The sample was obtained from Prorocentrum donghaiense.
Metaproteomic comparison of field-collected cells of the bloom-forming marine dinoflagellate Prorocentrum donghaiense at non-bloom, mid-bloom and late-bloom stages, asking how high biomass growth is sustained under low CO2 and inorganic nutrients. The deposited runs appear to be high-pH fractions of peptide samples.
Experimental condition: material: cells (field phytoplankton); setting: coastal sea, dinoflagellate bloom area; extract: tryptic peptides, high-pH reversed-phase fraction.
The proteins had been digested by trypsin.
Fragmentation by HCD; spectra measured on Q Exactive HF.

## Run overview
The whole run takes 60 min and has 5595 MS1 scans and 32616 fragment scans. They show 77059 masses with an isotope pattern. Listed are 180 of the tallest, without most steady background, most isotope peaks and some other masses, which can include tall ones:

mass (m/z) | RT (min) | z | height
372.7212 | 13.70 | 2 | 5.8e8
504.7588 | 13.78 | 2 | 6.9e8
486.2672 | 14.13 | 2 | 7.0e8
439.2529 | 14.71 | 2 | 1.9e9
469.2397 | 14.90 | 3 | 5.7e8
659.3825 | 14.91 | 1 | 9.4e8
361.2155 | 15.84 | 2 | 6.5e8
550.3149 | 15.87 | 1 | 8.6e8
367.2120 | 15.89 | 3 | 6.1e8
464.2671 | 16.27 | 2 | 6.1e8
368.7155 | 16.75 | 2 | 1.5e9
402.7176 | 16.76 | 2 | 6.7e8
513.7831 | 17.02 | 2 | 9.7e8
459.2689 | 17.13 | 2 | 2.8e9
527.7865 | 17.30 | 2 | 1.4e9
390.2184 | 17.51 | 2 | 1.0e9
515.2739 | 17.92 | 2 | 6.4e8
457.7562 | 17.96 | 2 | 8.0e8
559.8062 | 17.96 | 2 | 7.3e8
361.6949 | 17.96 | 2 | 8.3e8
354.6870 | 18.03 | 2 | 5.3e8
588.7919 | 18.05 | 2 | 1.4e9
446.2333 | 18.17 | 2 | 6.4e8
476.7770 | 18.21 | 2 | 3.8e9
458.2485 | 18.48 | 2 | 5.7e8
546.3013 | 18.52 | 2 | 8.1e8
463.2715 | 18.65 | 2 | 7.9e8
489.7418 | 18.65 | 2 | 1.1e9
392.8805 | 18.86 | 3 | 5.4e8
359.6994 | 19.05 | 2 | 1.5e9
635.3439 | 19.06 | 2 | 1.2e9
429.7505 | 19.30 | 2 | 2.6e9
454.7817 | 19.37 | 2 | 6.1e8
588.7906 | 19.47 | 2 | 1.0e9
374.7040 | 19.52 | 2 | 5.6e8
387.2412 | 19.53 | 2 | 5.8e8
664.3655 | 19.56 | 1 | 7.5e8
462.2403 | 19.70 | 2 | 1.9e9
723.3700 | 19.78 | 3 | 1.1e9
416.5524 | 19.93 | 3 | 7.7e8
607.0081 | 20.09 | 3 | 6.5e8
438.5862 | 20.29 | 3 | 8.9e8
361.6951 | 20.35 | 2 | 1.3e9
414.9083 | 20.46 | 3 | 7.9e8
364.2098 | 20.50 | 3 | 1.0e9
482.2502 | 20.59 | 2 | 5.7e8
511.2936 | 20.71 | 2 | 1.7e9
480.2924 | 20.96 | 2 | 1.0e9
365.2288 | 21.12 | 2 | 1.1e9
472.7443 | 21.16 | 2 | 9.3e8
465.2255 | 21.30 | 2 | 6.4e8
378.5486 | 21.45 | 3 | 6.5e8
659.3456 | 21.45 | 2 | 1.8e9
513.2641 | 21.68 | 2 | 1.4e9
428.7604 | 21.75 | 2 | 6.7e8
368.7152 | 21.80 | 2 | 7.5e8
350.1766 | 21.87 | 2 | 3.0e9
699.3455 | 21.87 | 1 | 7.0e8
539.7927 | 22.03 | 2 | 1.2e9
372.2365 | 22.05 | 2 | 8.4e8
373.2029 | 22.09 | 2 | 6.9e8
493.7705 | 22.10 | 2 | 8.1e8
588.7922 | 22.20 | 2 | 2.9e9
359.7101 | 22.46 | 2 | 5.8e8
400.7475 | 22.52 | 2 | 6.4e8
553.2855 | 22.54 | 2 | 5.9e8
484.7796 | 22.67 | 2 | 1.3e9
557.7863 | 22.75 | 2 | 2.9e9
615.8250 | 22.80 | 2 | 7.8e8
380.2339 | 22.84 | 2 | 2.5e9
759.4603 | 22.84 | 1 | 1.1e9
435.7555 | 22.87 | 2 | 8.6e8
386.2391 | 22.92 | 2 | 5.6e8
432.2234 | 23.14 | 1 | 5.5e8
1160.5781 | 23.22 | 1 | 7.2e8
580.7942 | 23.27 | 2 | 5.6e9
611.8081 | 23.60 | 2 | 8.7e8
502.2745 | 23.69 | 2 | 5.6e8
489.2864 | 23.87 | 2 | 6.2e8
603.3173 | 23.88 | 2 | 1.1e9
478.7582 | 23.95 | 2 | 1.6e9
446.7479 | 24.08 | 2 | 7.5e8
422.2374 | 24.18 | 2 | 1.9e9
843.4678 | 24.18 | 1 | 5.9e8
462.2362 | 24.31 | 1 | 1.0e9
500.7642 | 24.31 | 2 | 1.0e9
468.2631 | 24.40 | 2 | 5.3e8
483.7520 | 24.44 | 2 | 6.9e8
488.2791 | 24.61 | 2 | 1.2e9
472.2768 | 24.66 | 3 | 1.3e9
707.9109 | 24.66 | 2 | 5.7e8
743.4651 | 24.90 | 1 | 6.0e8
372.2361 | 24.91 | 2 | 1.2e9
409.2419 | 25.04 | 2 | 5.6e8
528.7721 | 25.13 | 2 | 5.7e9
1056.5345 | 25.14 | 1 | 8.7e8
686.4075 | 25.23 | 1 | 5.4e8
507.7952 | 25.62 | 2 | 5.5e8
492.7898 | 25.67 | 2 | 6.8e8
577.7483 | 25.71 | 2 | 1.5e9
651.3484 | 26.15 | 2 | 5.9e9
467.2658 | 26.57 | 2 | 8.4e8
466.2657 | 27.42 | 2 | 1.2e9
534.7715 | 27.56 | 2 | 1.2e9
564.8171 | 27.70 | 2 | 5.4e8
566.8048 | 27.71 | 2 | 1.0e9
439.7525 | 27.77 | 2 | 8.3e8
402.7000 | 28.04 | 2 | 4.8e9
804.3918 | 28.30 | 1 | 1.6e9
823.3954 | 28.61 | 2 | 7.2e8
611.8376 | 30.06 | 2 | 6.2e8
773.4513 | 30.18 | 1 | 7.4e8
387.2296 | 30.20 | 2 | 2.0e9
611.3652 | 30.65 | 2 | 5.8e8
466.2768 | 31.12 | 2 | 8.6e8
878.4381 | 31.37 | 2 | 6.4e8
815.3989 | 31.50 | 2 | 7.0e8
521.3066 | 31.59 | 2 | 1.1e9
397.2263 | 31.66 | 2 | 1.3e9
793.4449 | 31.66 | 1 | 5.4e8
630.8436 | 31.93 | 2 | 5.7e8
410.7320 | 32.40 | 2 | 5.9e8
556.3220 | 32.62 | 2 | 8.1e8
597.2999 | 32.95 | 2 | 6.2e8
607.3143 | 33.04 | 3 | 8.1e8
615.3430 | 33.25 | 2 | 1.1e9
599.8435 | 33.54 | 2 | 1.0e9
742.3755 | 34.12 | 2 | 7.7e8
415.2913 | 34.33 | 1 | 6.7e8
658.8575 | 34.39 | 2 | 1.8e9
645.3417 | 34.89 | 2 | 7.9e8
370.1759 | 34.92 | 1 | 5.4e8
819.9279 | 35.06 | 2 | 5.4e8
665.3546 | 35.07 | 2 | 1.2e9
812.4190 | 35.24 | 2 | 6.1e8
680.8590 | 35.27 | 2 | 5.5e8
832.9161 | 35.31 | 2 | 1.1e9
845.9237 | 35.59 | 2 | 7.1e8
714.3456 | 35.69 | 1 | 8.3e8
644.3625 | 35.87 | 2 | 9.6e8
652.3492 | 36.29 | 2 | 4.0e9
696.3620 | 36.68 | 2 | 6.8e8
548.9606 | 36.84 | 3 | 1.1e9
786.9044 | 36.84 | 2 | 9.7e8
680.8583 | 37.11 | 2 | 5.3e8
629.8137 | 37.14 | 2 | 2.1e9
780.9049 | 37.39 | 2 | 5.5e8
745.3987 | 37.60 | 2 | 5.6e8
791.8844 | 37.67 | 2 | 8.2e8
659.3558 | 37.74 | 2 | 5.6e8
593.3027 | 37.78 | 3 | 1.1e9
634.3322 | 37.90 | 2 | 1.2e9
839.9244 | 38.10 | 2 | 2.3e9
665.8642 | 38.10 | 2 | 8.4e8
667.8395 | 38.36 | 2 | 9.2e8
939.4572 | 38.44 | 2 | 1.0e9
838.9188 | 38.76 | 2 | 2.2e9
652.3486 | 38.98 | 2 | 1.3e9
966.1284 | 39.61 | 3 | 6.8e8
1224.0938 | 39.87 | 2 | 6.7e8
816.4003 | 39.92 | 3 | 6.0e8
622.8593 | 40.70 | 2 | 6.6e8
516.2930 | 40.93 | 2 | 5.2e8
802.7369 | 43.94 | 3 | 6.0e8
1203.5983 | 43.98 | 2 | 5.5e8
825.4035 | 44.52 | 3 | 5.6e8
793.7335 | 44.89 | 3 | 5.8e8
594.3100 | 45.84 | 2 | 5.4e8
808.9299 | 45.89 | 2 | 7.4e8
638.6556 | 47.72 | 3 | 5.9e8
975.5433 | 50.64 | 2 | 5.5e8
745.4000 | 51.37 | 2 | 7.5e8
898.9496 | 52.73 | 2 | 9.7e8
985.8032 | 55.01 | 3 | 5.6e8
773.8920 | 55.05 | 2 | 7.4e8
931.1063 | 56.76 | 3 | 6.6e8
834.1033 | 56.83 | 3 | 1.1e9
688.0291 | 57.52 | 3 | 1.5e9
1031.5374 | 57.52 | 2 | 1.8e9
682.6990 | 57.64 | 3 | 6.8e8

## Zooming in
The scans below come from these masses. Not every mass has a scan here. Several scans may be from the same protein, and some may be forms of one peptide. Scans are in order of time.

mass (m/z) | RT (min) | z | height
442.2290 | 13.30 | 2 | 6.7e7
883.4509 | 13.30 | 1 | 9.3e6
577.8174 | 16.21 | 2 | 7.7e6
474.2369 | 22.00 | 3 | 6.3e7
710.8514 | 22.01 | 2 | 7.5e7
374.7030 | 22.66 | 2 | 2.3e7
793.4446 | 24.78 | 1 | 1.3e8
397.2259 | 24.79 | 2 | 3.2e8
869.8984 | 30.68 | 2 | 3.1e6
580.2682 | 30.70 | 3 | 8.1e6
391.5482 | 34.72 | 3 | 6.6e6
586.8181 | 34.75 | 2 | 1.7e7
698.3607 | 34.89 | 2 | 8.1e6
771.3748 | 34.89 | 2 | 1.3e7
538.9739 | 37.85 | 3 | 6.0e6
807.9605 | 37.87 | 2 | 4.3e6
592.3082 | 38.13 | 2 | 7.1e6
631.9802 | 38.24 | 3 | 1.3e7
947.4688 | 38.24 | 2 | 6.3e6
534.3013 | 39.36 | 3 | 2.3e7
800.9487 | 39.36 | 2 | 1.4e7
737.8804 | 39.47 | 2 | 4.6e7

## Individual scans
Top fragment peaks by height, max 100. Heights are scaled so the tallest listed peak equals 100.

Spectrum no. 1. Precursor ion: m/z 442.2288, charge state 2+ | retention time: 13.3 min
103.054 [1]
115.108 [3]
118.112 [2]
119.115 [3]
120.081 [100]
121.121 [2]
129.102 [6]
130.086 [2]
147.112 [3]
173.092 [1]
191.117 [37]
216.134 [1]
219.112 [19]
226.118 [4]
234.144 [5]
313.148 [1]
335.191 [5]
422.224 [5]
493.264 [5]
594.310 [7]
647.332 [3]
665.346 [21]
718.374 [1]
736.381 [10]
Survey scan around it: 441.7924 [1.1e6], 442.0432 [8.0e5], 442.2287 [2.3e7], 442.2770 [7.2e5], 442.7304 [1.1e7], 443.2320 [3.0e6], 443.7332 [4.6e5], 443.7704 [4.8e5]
Leading candidate: FAATASTSK 99%
Source protein: Thioredoxin domain-containing protein (PCOR1329_LOCUS41699, A0ABN9TRR8, Prorocentrum cordatum)
Annotation: imm(F) (120.081), y1-H2O (129.102), y1-NH3 (130.086), y1 (147.112), int. AT (173.092), a2 (191.117), y2-H2O (216.134), b2 (219.112), y2 (234.144), y3 (335.191), y4 (422.224), y5 (493.264), y6 (594.310), y7-H2O (647.332), y7 (665.346), y8-H2O (718.374), y8 (736.381)

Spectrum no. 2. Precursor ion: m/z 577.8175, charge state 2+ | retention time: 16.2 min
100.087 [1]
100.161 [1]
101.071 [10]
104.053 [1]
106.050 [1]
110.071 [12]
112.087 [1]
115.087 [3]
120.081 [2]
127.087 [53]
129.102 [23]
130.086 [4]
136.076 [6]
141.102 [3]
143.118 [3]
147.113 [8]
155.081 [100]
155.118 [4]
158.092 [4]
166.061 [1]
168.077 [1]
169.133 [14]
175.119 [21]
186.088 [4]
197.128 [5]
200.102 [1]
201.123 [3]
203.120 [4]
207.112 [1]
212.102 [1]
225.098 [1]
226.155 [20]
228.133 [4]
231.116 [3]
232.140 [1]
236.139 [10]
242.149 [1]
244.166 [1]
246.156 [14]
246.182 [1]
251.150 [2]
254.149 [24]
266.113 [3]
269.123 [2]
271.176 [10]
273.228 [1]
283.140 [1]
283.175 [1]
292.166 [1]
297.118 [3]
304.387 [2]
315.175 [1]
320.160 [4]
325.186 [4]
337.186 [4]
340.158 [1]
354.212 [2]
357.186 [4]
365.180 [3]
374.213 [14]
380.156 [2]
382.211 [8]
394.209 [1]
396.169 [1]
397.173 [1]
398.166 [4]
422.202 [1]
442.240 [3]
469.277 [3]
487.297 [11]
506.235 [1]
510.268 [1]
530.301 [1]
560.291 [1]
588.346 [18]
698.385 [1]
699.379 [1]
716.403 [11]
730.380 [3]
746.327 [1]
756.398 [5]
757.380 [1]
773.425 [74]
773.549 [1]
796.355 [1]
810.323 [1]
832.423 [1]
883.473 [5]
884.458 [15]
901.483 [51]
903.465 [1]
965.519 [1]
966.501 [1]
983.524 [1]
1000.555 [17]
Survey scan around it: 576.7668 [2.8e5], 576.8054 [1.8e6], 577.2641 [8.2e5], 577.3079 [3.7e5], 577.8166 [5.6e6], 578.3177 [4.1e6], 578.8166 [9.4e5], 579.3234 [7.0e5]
Leading candidate: GPVQGQTIQAR 99%
Source protein: CUE domain-containing protein (PCOR1329_LOCUS31040, A0ABN9SND1, Prorocentrum cordatum)
Annotation: imm(Q) (101.071), imm(R-NH3) (112.087), a2 (127.087), b2 (155.081), y1-NH3 (158.092), int. PV-CO (169.133), y1 (175.119), int. QG (186.088), int. PV (197.128), int. QA (200.102), a3 (226.155), int. VQ (228.133), b3-H2O (236.139), int. IQ (242.149), y2 (246.156), b3 (254.149), int. PVQ (325.186), a4 (354.212), y3-NH3 (357.186), b4-NH3 (365.180), y3 (374.213), b4 (382.211), b5-NH3 (422.202), y8-H2O++ (442.240), y4 (487.297), int. PVQGQ (510.268), y5 (588.346), y6-NH3 (699.379), y6 (716.403), y7-NH3 (756.398), y7 (773.425), y8-H2O (883.473), y8-NH3 (884.458), y8 (901.483), y9-NH3 (983.524), y9 (1000.555)

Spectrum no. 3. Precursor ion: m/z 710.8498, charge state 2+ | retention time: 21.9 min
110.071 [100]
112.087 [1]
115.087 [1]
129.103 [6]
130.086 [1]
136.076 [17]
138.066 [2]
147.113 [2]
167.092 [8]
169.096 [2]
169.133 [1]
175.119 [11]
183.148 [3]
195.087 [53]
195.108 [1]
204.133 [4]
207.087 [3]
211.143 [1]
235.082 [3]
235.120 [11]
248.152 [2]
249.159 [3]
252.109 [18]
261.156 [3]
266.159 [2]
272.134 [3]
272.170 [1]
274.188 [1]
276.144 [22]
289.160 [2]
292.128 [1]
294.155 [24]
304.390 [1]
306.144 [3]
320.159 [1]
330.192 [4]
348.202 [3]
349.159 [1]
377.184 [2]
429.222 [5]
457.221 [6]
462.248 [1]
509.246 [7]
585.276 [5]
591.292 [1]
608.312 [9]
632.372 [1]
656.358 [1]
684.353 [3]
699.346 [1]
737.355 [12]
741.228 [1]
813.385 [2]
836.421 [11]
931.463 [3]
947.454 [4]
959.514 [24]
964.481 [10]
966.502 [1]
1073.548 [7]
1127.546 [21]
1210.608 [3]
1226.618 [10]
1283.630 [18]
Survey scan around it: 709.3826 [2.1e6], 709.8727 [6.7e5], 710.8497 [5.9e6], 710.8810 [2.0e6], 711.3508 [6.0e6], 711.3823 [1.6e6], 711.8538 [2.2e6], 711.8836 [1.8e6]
Leading candidate: HGGYR(me)VEVGYNR 85%
Source protein: Large ribosomal subunit protein uL3c (PCOR1329_LOCUS39366, A0ABN9TJ99, Prorocentrum cordatum)
Annotation: imm(H) (110.071), imm(R-NH3) (112.087), imm(Y) (136.076), a2 (167.092), y1 (175.119), b2 (195.087), b3 (252.109), y2-NH3 (272.134), y2 (289.160), int. VGY (320.159), y4 (509.246), b5 (585.276), y5-NH3 (591.292), y5 (608.312), a6 (656.358), b6 (684.353), y6 (737.355), b7 (813.385), y7 (836.421), y10 (1226.618), y11 (1283.630)

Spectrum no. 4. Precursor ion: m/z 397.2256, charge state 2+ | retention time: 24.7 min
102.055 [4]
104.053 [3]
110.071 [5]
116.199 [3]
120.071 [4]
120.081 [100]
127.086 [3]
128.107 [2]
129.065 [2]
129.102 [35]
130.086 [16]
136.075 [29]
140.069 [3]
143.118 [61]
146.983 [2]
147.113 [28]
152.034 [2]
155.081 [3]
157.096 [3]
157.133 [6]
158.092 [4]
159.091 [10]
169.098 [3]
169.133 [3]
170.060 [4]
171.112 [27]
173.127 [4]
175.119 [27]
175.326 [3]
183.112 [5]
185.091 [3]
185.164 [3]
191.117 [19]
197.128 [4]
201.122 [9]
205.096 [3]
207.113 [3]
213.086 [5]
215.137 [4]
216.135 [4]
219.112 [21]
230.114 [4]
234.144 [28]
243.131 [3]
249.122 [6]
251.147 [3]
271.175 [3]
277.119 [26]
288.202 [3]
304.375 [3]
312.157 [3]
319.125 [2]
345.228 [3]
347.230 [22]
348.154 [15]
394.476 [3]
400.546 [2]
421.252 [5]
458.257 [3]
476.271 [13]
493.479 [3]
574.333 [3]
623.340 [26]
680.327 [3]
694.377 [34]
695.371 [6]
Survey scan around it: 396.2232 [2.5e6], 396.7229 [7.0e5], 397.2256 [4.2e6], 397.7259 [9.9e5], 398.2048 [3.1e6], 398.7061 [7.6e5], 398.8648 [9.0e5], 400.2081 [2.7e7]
Leading candidate: VAFELSK 99%
Source protein: transketolase (PCOR1329_LOCUS19840, A0ABN9RHA0, Prorocentrum cordatum)
Annotation: imm(E) (102.055), imm(F) (120.081), y1-H2O (129.102), y1-NH3 (130.086), a2 (143.118), y1 (147.113), b2 (171.112), int. LS-CO (173.127), int. LS-H2O (183.112), int. AF-CO (191.117), int. LS (201.122), y2-H2O (216.135), int. AF (219.112), y2 (234.144), int. FE-CO (249.122), int. FE (277.119), y3 (347.230), int. AFE (348.154), y4-H2O (458.257), y4 (476.271), y5 (623.340), y6 (694.377)

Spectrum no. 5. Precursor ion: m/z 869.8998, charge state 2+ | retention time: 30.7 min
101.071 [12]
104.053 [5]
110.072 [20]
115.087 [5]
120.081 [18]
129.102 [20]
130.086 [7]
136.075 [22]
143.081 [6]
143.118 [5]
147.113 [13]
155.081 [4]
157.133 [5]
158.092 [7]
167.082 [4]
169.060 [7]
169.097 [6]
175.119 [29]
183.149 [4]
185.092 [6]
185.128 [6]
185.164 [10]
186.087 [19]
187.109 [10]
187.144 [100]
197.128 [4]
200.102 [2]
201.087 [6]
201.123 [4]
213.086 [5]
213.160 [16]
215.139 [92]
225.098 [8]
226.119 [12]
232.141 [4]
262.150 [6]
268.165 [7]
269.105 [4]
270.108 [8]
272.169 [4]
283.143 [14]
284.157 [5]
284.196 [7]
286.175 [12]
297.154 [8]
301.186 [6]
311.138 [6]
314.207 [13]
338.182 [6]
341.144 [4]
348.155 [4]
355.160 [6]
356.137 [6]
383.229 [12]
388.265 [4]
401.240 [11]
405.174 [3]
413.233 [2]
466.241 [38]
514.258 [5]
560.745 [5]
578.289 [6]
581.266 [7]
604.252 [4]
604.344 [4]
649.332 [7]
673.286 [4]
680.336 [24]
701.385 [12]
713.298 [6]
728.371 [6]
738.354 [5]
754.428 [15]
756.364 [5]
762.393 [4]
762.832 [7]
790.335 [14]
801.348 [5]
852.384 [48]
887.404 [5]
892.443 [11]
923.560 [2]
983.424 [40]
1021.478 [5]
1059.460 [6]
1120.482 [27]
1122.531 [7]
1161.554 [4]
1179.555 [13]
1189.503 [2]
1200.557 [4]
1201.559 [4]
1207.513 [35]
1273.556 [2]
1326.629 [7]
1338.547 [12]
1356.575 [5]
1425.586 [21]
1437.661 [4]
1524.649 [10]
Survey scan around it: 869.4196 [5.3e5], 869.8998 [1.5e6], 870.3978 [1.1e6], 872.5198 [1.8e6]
Leading candidate: TIVSMSHMGDVDQYR 99%
Source protein: Sodium-dependent phosphate transport protein 2B (PCOR1329_LOCUS48293, A0ABN9UHN2, Prorocentrum cordatum)
Annotation: imm(Q) (101.071), imm(M) (104.053), imm(H) (110.072), imm(Y) (136.075), y1-NH3 (158.092), int. VS-H2O (169.097), y1 (175.119), int. IV-CO (185.164), int. VS (187.109), a2 (187.144), b2-H2O (197.128), int. IV (213.160), b2 (215.139), int. SH (225.098), int. HM (269.105), b3 (314.207), y2 (338.182), int. MSH (356.137), b4-H2O (383.229), b4 (401.240), y3 (466.241), y9++ (560.745), y4 (581.266), y5 (680.336), y12++ (713.298), a7 (728.371), b7-H2O (738.354), b7 (756.364), y13++ (762.832), y7 (852.384), b8 (887.404), y8 (983.424), b10 (1059.460), y9 (1120.482), y10-H2O (1189.503), y10 (1207.513), b12 (1273.556), y11 (1338.547), y12 (1425.586), y13 (1524.649)

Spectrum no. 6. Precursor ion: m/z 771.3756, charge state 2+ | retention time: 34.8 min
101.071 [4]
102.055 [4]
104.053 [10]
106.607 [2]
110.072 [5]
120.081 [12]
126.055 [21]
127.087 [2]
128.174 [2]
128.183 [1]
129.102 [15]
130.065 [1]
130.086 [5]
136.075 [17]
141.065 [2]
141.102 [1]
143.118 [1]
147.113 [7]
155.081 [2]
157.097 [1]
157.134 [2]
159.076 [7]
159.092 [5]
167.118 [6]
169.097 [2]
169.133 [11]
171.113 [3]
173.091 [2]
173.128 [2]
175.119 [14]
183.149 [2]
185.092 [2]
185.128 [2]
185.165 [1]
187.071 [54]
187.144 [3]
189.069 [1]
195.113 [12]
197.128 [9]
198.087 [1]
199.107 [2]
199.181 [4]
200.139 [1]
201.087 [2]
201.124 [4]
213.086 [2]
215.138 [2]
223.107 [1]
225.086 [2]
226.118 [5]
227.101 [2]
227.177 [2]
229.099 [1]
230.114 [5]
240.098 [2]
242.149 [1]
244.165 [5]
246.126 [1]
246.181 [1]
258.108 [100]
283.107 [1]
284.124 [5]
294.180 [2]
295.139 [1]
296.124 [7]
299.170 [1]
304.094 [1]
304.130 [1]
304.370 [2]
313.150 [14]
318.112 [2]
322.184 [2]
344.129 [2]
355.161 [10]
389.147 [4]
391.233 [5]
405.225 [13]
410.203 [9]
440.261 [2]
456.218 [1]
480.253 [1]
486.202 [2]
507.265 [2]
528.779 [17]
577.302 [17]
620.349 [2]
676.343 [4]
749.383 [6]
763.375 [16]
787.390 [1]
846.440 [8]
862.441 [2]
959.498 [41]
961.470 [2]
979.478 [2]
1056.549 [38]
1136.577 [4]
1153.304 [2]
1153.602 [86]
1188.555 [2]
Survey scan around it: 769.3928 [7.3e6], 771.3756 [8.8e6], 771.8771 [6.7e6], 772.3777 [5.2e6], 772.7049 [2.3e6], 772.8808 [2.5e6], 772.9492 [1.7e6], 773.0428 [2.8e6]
Leading candidate: GEAMPPPVAVGDM(ox)VR 95%
Source protein: 10 kDa chaperonin (PCOR1329_LOCUS40276, A0ABN9TLP3, Prorocentrum cordatum)
Annotation: imm(E) (102.055), imm(M) (104.053), int. VG-CO (129.102), int. VA-CO (143.118), int. VG (157.097), a2 (159.076), int. PP-CO (167.118), int. PV-CO (169.133), int. VA (171.113), int. EA-CO (173.091), y1 (175.119), b2 (187.071), int. PP (195.113), int. PV (197.128), int. EA (201.087), int. MP (229.099), a3 (230.114), b3-H2O (240.098), b3 (258.108), int. PPV (294.180), b4 (389.147), int. PPPV (391.233), y9++ (480.253), b5 (486.202), y10++ (528.779), y11++ (577.302), y7 (763.375), y8 (862.441), y9 (959.498), y10 (1056.549), y11-NH3 (1136.577), y11 (1153.602)

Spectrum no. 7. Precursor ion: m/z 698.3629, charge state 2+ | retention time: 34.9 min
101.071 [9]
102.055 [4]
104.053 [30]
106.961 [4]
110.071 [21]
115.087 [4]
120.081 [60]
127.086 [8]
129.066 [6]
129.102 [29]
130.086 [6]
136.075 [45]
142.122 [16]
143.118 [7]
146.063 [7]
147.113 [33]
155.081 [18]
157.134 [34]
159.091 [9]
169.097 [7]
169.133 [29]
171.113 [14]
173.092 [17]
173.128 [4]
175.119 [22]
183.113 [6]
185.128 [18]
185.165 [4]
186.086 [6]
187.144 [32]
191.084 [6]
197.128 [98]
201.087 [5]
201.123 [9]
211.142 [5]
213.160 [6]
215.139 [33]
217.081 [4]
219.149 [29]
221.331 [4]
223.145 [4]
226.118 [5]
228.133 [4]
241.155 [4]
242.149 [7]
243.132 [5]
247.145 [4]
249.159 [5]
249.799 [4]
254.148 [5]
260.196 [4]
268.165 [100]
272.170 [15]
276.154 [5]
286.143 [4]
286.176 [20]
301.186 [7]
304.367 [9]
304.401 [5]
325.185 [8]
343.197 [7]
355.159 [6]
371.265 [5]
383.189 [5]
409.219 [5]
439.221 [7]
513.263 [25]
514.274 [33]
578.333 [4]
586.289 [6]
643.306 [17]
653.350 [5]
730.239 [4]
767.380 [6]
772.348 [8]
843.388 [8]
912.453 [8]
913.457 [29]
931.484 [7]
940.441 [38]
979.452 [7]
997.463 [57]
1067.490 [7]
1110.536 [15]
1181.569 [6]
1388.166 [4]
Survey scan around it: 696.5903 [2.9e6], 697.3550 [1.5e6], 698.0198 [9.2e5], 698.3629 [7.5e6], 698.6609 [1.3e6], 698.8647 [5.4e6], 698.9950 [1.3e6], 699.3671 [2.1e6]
Leading candidate: LTALGPAEGFYEK 99%
Source protein: N-acetyltransferase domain-containing protein (PCOR1329_LOCUS48655, A0ABN9UHU4, Prorocentrum cordatum)
Annotation: imm(E) (102.055), imm(F) (120.081), int. GP-CO (127.086), y1-H2O (129.102), y1-NH3 (130.086), imm(Y) (136.075), int. LG-CO (143.118), y1 (147.113), int. GP (155.081), int. AL-CO (157.134), int. PA (169.097), int. LG (171.113), int. TA (173.092), int. AL (185.128), a2 (187.144), b2-H2O (197.128), int. AE (201.087), b2 (215.139), int. GPA (226.118), int. ALG (242.149), b3-H2O (268.165), y2 (276.154), b3 (286.176), int. TALG (343.197), int. GPAE (355.159), y3 (439.221), y4 (586.289), y5 (643.306), y6 (772.348), y7 (843.388), y8 (940.441), y9-H2O (979.452), y9 (997.463), y10 (1110.536), y11 (1181.569)

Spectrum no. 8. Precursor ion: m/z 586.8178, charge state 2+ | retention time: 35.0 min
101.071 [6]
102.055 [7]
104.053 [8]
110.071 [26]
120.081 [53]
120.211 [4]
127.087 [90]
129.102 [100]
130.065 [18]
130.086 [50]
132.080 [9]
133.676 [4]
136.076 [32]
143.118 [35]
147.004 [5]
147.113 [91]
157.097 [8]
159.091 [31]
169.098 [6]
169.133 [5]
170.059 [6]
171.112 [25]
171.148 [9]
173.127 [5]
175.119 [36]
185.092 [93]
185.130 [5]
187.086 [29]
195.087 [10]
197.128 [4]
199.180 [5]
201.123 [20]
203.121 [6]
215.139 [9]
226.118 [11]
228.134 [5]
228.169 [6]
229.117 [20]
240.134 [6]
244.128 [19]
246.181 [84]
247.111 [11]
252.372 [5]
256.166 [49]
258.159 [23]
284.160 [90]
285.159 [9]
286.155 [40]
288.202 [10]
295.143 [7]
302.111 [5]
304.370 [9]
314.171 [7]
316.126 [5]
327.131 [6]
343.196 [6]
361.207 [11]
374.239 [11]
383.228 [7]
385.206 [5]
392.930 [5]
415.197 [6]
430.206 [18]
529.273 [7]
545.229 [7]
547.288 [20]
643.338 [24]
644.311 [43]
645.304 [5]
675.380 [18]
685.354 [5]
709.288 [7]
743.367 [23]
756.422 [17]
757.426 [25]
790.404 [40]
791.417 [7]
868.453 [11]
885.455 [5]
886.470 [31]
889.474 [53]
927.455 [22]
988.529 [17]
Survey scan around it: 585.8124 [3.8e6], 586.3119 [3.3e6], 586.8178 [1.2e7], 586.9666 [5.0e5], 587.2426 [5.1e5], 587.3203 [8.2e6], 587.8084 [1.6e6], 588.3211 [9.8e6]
Leading candidate: (ac)-AAVVDKWDVK 99%
Source protein: Sodium-dependent phosphate transport protein 2B (PCOR1329_LOCUS48293, A0ABN9UHN2, Prorocentrum cordatum)
Annotation: y1-H2O (129.102), y1-NH3 (130.086), int. AV-CO (143.118), y1 (147.113), a2 (157.097), imm(W) (159.091), int. AV (171.112), b2 (185.092), y2-H2O (228.169), int. DK (244.128), y2 (246.181), a3 (256.166), b3 (284.160), int. WD (302.111), int. VVD (314.171), y3-H2O (343.196), y3 (361.207), b4 (383.228), int. AVVD (385.206), int. DKW (430.206), y4-H2O (529.273), y4 (547.288), y5 (675.380), y6 (790.404), y7 (889.474), b8 (927.455)

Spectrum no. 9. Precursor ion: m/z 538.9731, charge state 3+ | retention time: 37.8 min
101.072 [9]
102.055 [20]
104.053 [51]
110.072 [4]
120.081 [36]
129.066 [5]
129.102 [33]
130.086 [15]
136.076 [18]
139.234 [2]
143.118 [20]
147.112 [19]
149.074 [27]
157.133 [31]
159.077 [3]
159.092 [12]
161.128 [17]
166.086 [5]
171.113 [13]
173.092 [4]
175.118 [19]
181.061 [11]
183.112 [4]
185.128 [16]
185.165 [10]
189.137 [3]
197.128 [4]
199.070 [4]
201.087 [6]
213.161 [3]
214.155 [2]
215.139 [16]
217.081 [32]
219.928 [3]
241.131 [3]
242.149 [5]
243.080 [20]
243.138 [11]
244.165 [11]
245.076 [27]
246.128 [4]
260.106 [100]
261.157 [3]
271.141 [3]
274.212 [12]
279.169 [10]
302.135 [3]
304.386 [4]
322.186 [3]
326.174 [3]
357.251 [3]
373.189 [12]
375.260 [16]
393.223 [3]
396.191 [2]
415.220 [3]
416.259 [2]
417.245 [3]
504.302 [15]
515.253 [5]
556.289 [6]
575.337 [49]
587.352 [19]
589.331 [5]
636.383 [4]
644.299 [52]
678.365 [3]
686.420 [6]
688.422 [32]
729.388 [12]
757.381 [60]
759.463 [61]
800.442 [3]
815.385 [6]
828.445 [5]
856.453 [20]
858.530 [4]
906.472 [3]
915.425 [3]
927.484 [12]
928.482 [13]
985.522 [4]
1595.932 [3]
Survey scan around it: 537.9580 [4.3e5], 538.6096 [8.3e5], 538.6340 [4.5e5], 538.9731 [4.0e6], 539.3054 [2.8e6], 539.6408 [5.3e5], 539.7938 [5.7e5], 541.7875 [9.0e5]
Leading candidate: none found

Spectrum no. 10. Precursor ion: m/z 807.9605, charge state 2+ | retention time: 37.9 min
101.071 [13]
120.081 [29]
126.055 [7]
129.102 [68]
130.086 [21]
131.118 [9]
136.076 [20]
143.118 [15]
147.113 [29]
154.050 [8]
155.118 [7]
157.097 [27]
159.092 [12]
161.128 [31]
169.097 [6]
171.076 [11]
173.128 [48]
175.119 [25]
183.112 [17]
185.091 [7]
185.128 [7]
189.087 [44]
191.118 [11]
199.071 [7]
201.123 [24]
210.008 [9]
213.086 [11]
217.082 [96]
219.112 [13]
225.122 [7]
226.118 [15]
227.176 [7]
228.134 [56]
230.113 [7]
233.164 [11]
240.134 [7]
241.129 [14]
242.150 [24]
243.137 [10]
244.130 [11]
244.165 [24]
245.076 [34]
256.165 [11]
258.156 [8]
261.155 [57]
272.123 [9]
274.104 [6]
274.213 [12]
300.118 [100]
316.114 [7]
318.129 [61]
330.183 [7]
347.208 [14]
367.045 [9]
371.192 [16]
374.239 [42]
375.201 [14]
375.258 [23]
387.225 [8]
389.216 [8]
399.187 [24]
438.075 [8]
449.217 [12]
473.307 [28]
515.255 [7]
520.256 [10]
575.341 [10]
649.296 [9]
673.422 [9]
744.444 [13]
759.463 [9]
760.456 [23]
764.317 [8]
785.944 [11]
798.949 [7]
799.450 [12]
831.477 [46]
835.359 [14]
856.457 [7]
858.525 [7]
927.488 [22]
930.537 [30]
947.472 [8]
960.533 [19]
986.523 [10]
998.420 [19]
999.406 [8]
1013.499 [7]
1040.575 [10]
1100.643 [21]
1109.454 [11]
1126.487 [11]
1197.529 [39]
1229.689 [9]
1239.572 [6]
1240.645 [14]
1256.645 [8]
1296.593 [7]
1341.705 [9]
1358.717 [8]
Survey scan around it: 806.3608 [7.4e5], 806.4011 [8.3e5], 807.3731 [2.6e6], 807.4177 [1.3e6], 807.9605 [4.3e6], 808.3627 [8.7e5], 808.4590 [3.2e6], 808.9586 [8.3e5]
Leading candidate: unknown

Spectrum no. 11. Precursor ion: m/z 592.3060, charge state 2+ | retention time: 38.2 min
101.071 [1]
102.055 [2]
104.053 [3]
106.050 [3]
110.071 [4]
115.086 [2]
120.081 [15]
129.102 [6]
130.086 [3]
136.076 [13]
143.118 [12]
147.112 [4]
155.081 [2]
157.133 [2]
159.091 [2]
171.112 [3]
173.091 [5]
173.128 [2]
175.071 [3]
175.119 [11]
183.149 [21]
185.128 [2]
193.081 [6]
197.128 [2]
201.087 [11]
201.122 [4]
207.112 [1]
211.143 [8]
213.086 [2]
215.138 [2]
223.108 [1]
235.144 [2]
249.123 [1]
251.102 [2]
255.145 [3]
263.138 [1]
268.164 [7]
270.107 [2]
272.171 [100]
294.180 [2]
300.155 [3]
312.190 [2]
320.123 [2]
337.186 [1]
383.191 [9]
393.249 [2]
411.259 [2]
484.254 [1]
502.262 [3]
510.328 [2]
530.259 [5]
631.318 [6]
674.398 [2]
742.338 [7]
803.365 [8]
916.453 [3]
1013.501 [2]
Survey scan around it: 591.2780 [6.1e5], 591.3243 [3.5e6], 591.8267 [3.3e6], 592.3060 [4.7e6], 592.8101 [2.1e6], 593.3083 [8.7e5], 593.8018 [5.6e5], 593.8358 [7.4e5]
Leading candidate: GLPLGDFPDPR 99%
Source protein: Calmodulin (PCOR1329_LOCUS58087, A0ABN9VKB1, Prorocentrum cordatum)
Annotation: imm(F) (120.081), a2 (143.118), b2 (171.112), y1 (175.119), int. LP-CO (183.149), int. LP (211.143), int. PD (213.086), y2-NH3 (255.145), b3 (268.164), y2 (272.171), int. GDF (320.123), int. PLGD (383.191), y4 (484.254), int. PLGDF (530.259), y5 (631.318), y7 (803.365), y8 (916.453), y9 (1013.501)

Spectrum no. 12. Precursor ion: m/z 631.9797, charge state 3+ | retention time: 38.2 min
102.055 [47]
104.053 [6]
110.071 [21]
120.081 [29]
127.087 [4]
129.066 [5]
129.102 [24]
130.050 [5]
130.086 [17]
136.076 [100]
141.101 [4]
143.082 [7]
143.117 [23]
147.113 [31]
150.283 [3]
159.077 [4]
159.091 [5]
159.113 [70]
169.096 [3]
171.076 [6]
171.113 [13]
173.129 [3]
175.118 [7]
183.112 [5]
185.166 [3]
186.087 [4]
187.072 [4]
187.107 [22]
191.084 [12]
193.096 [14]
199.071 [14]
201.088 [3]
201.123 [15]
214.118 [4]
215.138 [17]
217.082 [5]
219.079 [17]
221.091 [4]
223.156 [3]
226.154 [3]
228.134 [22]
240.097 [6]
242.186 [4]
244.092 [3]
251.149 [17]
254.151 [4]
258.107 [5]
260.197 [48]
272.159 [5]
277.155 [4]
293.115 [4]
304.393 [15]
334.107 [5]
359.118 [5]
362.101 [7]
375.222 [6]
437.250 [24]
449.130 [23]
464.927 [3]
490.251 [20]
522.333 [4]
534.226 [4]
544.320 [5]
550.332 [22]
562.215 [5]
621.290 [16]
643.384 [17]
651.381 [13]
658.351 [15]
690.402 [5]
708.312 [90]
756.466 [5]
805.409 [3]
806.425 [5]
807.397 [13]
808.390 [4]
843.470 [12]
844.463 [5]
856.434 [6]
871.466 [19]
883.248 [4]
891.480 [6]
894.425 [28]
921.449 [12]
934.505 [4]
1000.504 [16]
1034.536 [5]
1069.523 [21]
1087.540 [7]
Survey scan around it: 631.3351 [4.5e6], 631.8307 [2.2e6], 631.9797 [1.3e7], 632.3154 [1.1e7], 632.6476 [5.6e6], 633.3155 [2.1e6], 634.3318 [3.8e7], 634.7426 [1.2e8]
Leading candidate: SVLHLTGYESVSMDDLK 99%
Source protein: transketolase (PCOR1329_LOCUS19840, A0ABN9RHA0, Prorocentrum cordatum)
Annotation: imm(E) (102.055), imm(M) (104.053), imm(H) (110.071), y1-H2O (129.102), y1-NH3 (130.086), imm(Y) (136.076), y1 (147.113), int. TG (159.077), a2 (159.113), b2-H2O (169.096), b2 (187.107), int. SM-CO (191.084), int. GY-CO (193.096), int. ES-H2O (199.071), int. LT (215.138), int. ES (217.082), int. SM (219.079), int. GY (221.091), int. LH-CO (223.156), y2-H2O (242.186), int. LH (251.149), int. LTG-H2O (254.151), y2 (260.197), int. LTG (272.159), int. YE (293.115), int. SMD (334.107), int. MDD (362.101), y3 (375.222), b4 (437.250), int. SMDD (449.130), y4 (490.251), b5 (550.332), y5 (621.290), b6 (651.381), b7-H2O (690.402), y6 (708.312), y7 (807.397), a8 (843.470), b8 (871.466), y8 (894.425), b9 (1000.504), b10-H2O (1069.523), b10 (1087.540)

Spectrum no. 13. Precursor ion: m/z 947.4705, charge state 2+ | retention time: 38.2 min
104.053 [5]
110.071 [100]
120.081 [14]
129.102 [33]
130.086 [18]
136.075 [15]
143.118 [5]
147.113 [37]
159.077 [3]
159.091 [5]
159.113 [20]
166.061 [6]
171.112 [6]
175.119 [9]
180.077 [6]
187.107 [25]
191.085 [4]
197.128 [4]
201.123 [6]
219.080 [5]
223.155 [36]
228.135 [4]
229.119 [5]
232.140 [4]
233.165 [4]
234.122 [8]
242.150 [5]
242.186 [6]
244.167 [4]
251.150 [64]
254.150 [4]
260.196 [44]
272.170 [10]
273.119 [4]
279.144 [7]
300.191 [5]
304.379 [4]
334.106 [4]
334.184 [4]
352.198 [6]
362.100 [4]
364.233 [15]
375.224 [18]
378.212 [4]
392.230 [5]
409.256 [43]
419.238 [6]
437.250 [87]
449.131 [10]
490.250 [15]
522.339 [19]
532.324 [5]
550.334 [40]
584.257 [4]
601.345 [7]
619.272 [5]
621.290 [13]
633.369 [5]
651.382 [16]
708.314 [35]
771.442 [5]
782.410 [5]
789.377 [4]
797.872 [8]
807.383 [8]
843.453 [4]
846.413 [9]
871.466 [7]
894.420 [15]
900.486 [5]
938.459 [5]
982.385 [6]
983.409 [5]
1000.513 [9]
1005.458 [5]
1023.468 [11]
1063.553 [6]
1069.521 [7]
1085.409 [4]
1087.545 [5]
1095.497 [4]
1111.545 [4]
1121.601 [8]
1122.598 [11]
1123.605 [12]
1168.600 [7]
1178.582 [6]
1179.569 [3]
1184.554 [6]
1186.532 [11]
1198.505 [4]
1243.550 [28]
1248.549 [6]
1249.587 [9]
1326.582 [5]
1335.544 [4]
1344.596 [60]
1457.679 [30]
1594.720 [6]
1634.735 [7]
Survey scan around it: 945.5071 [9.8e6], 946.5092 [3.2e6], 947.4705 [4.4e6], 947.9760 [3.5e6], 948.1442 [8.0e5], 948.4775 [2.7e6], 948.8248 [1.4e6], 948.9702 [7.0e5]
Same neutral mass as scan 12, in a different charge state and at about the same time. Recurring here: that scan's b10, y1, y2, y3, y4, y5, y7 and y8.
Leading candidate: SVLHLTGYESVSMDDLK 99%
Source protein: transketolase (PCOR1329_LOCUS19840, A0ABN9RHA0, Prorocentrum cordatum)
Annotation: imm(M) (104.053), imm(H) (110.071), y1-H2O (129.102), y1-NH3 (130.086), imm(Y) (136.075), y1 (147.113), int. TG (159.077), a2 (159.113), b2 (187.107), int. SM-CO (191.085), int. DL-CO (201.123), int. SM (219.080), int. LH-CO (223.155), int. DL (229.119), y2-H2O (242.186), int. LH (251.150), y2 (260.196), b3 (300.191), int. SMD (334.106), int. HLT-H2O (334.184), int. HLT (352.198), int. MDD (362.100), int. LHL (364.233), y3 (375.224), a4 (409.256), b4-H2O (419.238), b4 (437.250), int. SMDD (449.131), y4 (490.250), a5 (522.339), b5-H2O (532.324), b5 (550.334), y5 (621.290), b6-H2O (633.369), b6 (651.382), y7-H2O (789.377), y14++ (797.872), y7 (807.383), b8 (871.466), y8 (894.420), precursor-H2O++ (938.459), b9 (1000.513), y9-H2O (1005.458), y9 (1023.468), b10-H2O (1069.521), b10 (1087.545), b11-H2O (1168.600), y10 (1186.532), y11 (1243.550), y12-H2O (1326.582), y12 (1344.596), y13 (1457.679), b15 (1634.735)

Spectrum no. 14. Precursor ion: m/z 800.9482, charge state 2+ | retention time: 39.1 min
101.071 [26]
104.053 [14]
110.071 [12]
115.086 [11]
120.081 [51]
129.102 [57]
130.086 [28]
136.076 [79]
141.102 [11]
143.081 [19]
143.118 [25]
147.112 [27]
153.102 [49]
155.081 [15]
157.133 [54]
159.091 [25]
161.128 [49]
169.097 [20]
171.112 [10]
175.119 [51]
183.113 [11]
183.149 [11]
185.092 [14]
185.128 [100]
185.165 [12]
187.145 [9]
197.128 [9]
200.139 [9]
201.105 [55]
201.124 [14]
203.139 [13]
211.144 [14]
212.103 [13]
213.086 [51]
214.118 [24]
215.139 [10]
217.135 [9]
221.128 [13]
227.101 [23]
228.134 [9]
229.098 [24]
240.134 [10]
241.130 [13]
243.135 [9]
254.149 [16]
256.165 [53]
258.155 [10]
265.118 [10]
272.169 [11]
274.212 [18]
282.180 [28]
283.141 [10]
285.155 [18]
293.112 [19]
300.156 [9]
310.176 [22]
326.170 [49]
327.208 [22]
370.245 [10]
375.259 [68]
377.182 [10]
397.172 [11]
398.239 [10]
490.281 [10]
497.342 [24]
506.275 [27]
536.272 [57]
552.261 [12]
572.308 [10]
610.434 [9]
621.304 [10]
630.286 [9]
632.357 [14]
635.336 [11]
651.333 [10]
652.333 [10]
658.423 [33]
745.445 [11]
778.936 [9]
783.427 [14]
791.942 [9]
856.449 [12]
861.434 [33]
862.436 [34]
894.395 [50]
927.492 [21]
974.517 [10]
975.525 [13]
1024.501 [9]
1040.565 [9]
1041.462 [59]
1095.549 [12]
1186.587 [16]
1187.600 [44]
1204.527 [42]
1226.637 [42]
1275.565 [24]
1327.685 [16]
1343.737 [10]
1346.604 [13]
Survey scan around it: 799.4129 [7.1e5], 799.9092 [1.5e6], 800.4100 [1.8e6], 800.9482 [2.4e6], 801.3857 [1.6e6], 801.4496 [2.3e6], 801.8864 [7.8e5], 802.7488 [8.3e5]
Leading candidate: TRQEELVAIAETIK 90%
Source protein: Dynein regulatory complex protein 10 (PCOR1329_LOCUS41678, A0ABN9TS66, Prorocentrum cordatum)
Annotation: imm(Q) (101.071), y1-H2O (129.102), y1-NH3 (130.086), y1 (147.112), b2-NH3 (241.130), b2 (258.155), y4 (490.281), y7 (745.445), precursor-H2O++ (791.942), b7 (856.449), b8 (927.492), b9 (1040.565), y12 (1343.737)
Another precursor seems to contribute: ALAAAYFGSEDAM(ox)IR, 2+, precursor 801.39. Ions: y1 (175.119), b2 (185.128), b3 (256.165), b5 (398.239), y4 (506.275), y5 (621.304), y8 (894.395), y9 (1041.462), y10 (1204.527), y11 (1275.565), y12 (1346.604)

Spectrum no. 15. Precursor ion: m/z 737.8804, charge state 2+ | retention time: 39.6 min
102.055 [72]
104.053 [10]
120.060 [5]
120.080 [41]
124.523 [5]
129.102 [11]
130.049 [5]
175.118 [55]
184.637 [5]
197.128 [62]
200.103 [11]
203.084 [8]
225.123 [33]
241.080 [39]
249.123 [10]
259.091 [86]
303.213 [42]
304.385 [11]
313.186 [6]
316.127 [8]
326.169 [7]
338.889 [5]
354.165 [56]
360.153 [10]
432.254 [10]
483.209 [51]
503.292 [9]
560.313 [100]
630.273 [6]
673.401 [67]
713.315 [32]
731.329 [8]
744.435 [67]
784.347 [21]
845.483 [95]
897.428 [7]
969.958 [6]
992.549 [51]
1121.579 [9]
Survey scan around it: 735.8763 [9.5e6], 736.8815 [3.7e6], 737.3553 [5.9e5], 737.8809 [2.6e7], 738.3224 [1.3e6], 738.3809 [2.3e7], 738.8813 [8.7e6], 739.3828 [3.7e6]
Leading candidate: (pyro)-QIEEFTALGAEKR 99%
Source protein: Thioredoxin domain-containing protein (PCOR1329_LOCUS41699, A0ABN9TRR8, Prorocentrum cordatum)
Annotation: imm(E) (102.055), imm(F) (120.080), y1 (175.118), a2 (197.128), b2 (225.123), int. EE-H2O (241.080), int. FT (249.123), int. EE (259.091), y2 (303.213), int. ALGA (313.186), a3 (326.169), b3 (354.165), y3 (432.254), b4 (483.209), y4 (503.292), y5 (560.313), b5 (630.273), y6 (673.401), b6-H2O (713.315), b6 (731.329), y7 (744.435), b7-H2O (784.347), y8 (845.483), b8-H2O (897.428), y9 (992.549)

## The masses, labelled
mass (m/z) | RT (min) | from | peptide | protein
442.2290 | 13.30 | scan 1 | FAATASTSK | Thioredoxin domain-containing protein (A0ABN9TRR8)
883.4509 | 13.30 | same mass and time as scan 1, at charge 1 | FAATASTSK | Thioredoxin domain-containing protein (A0ABN9TRR8)
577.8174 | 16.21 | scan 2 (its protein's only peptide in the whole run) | GPVQGQTIQAR | CUE domain-containing protein (A0ABN9SND1) (rests on one peptide)
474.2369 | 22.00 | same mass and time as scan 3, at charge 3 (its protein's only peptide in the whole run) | HGGYR(me)VEVGYNR | Large ribosomal subunit protein uL3c (A0ABN9TJ99) (rests on one peptide)
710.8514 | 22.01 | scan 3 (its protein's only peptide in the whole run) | HGGYR(me)VEVGYNR | Large ribosomal subunit protein uL3c (A0ABN9TJ99) (rests on one peptide)
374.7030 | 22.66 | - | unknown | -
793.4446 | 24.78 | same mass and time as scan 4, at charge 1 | VAFELSK | transketolase (A0ABN9RHA0)
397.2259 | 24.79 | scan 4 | VAFELSK | transketolase (A0ABN9RHA0)
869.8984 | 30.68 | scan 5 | TIVSMSHMGDVDQYR | Sodium-dependent phosphate transport protein 2B (A0ABN9UHN2)
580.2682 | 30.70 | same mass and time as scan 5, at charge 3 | TIVSMSHMGDVDQYR | Sodium-dependent phosphate transport protein 2B (A0ABN9UHN2)
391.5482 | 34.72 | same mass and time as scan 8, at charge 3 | (ac)-AAVVDKWDVK | Sodium-dependent phosphate transport protein 2B (A0ABN9UHN2)
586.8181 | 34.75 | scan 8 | (ac)-AAVVDKWDVK | Sodium-dependent phosphate transport protein 2B (A0ABN9UHN2)
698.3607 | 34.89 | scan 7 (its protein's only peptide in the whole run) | LTALGPAEGFYEK | N-acetyltransferase domain-containing protein (A0ABN9UHU4) (rests on one peptide)
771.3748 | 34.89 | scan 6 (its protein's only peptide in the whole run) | GEAMPPPVAVGDM(ox)VR | 10 kDa chaperonin (A0ABN9TLP3) (rests on one peptide)
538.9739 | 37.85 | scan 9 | unknown | -
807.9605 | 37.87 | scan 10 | unknown | -
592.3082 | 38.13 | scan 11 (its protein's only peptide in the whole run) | GLPLGDFPDPR | Calmodulin (A0ABN9VKB1) (rests on one peptide)
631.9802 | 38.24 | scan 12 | SVLHLTGYESVSMDDLK | transketolase (A0ABN9RHA0)
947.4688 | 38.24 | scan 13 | SVLHLTGYESVSMDDLK | transketolase (A0ABN9RHA0)
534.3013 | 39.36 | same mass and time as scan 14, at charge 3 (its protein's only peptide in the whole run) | TRQEELVAIAETIK | Dynein regulatory complex protein 10 (A0ABN9TS66) (rests on one peptide)
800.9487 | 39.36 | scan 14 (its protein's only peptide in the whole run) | TRQEELVAIAETIK | Dynein regulatory complex protein 10 (A0ABN9TS66) (rests on one peptide)
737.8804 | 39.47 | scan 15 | (pyro)-QIEEFTALGAEKR | Thioredoxin domain-containing protein (A0ABN9TRR8)

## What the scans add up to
- Scans 1 and 15: 2 peptides of Thioredoxin domain-containing protein (PCOR1329_LOCUS41699, A0ABN9TRR8, Prorocentrum cordatum). These scans cover residues 90-102 and 159-167 of its 170 residues.
- Scans 4, 12 and 13: 2 peptides of transketolase (PCOR1329_LOCUS19840, A0ABN9RHA0, Prorocentrum cordatum). These scans cover residues 477-483 and 907-923 of its 1507 residues.
- Scans 5 and 8: 2 peptides of Sodium-dependent phosphate transport protein 2B (PCOR1329_LOCUS48293, A0ABN9UHN2, Prorocentrum cordatum). These scans cover residues 65-74 and 198-212 of its 852 residues.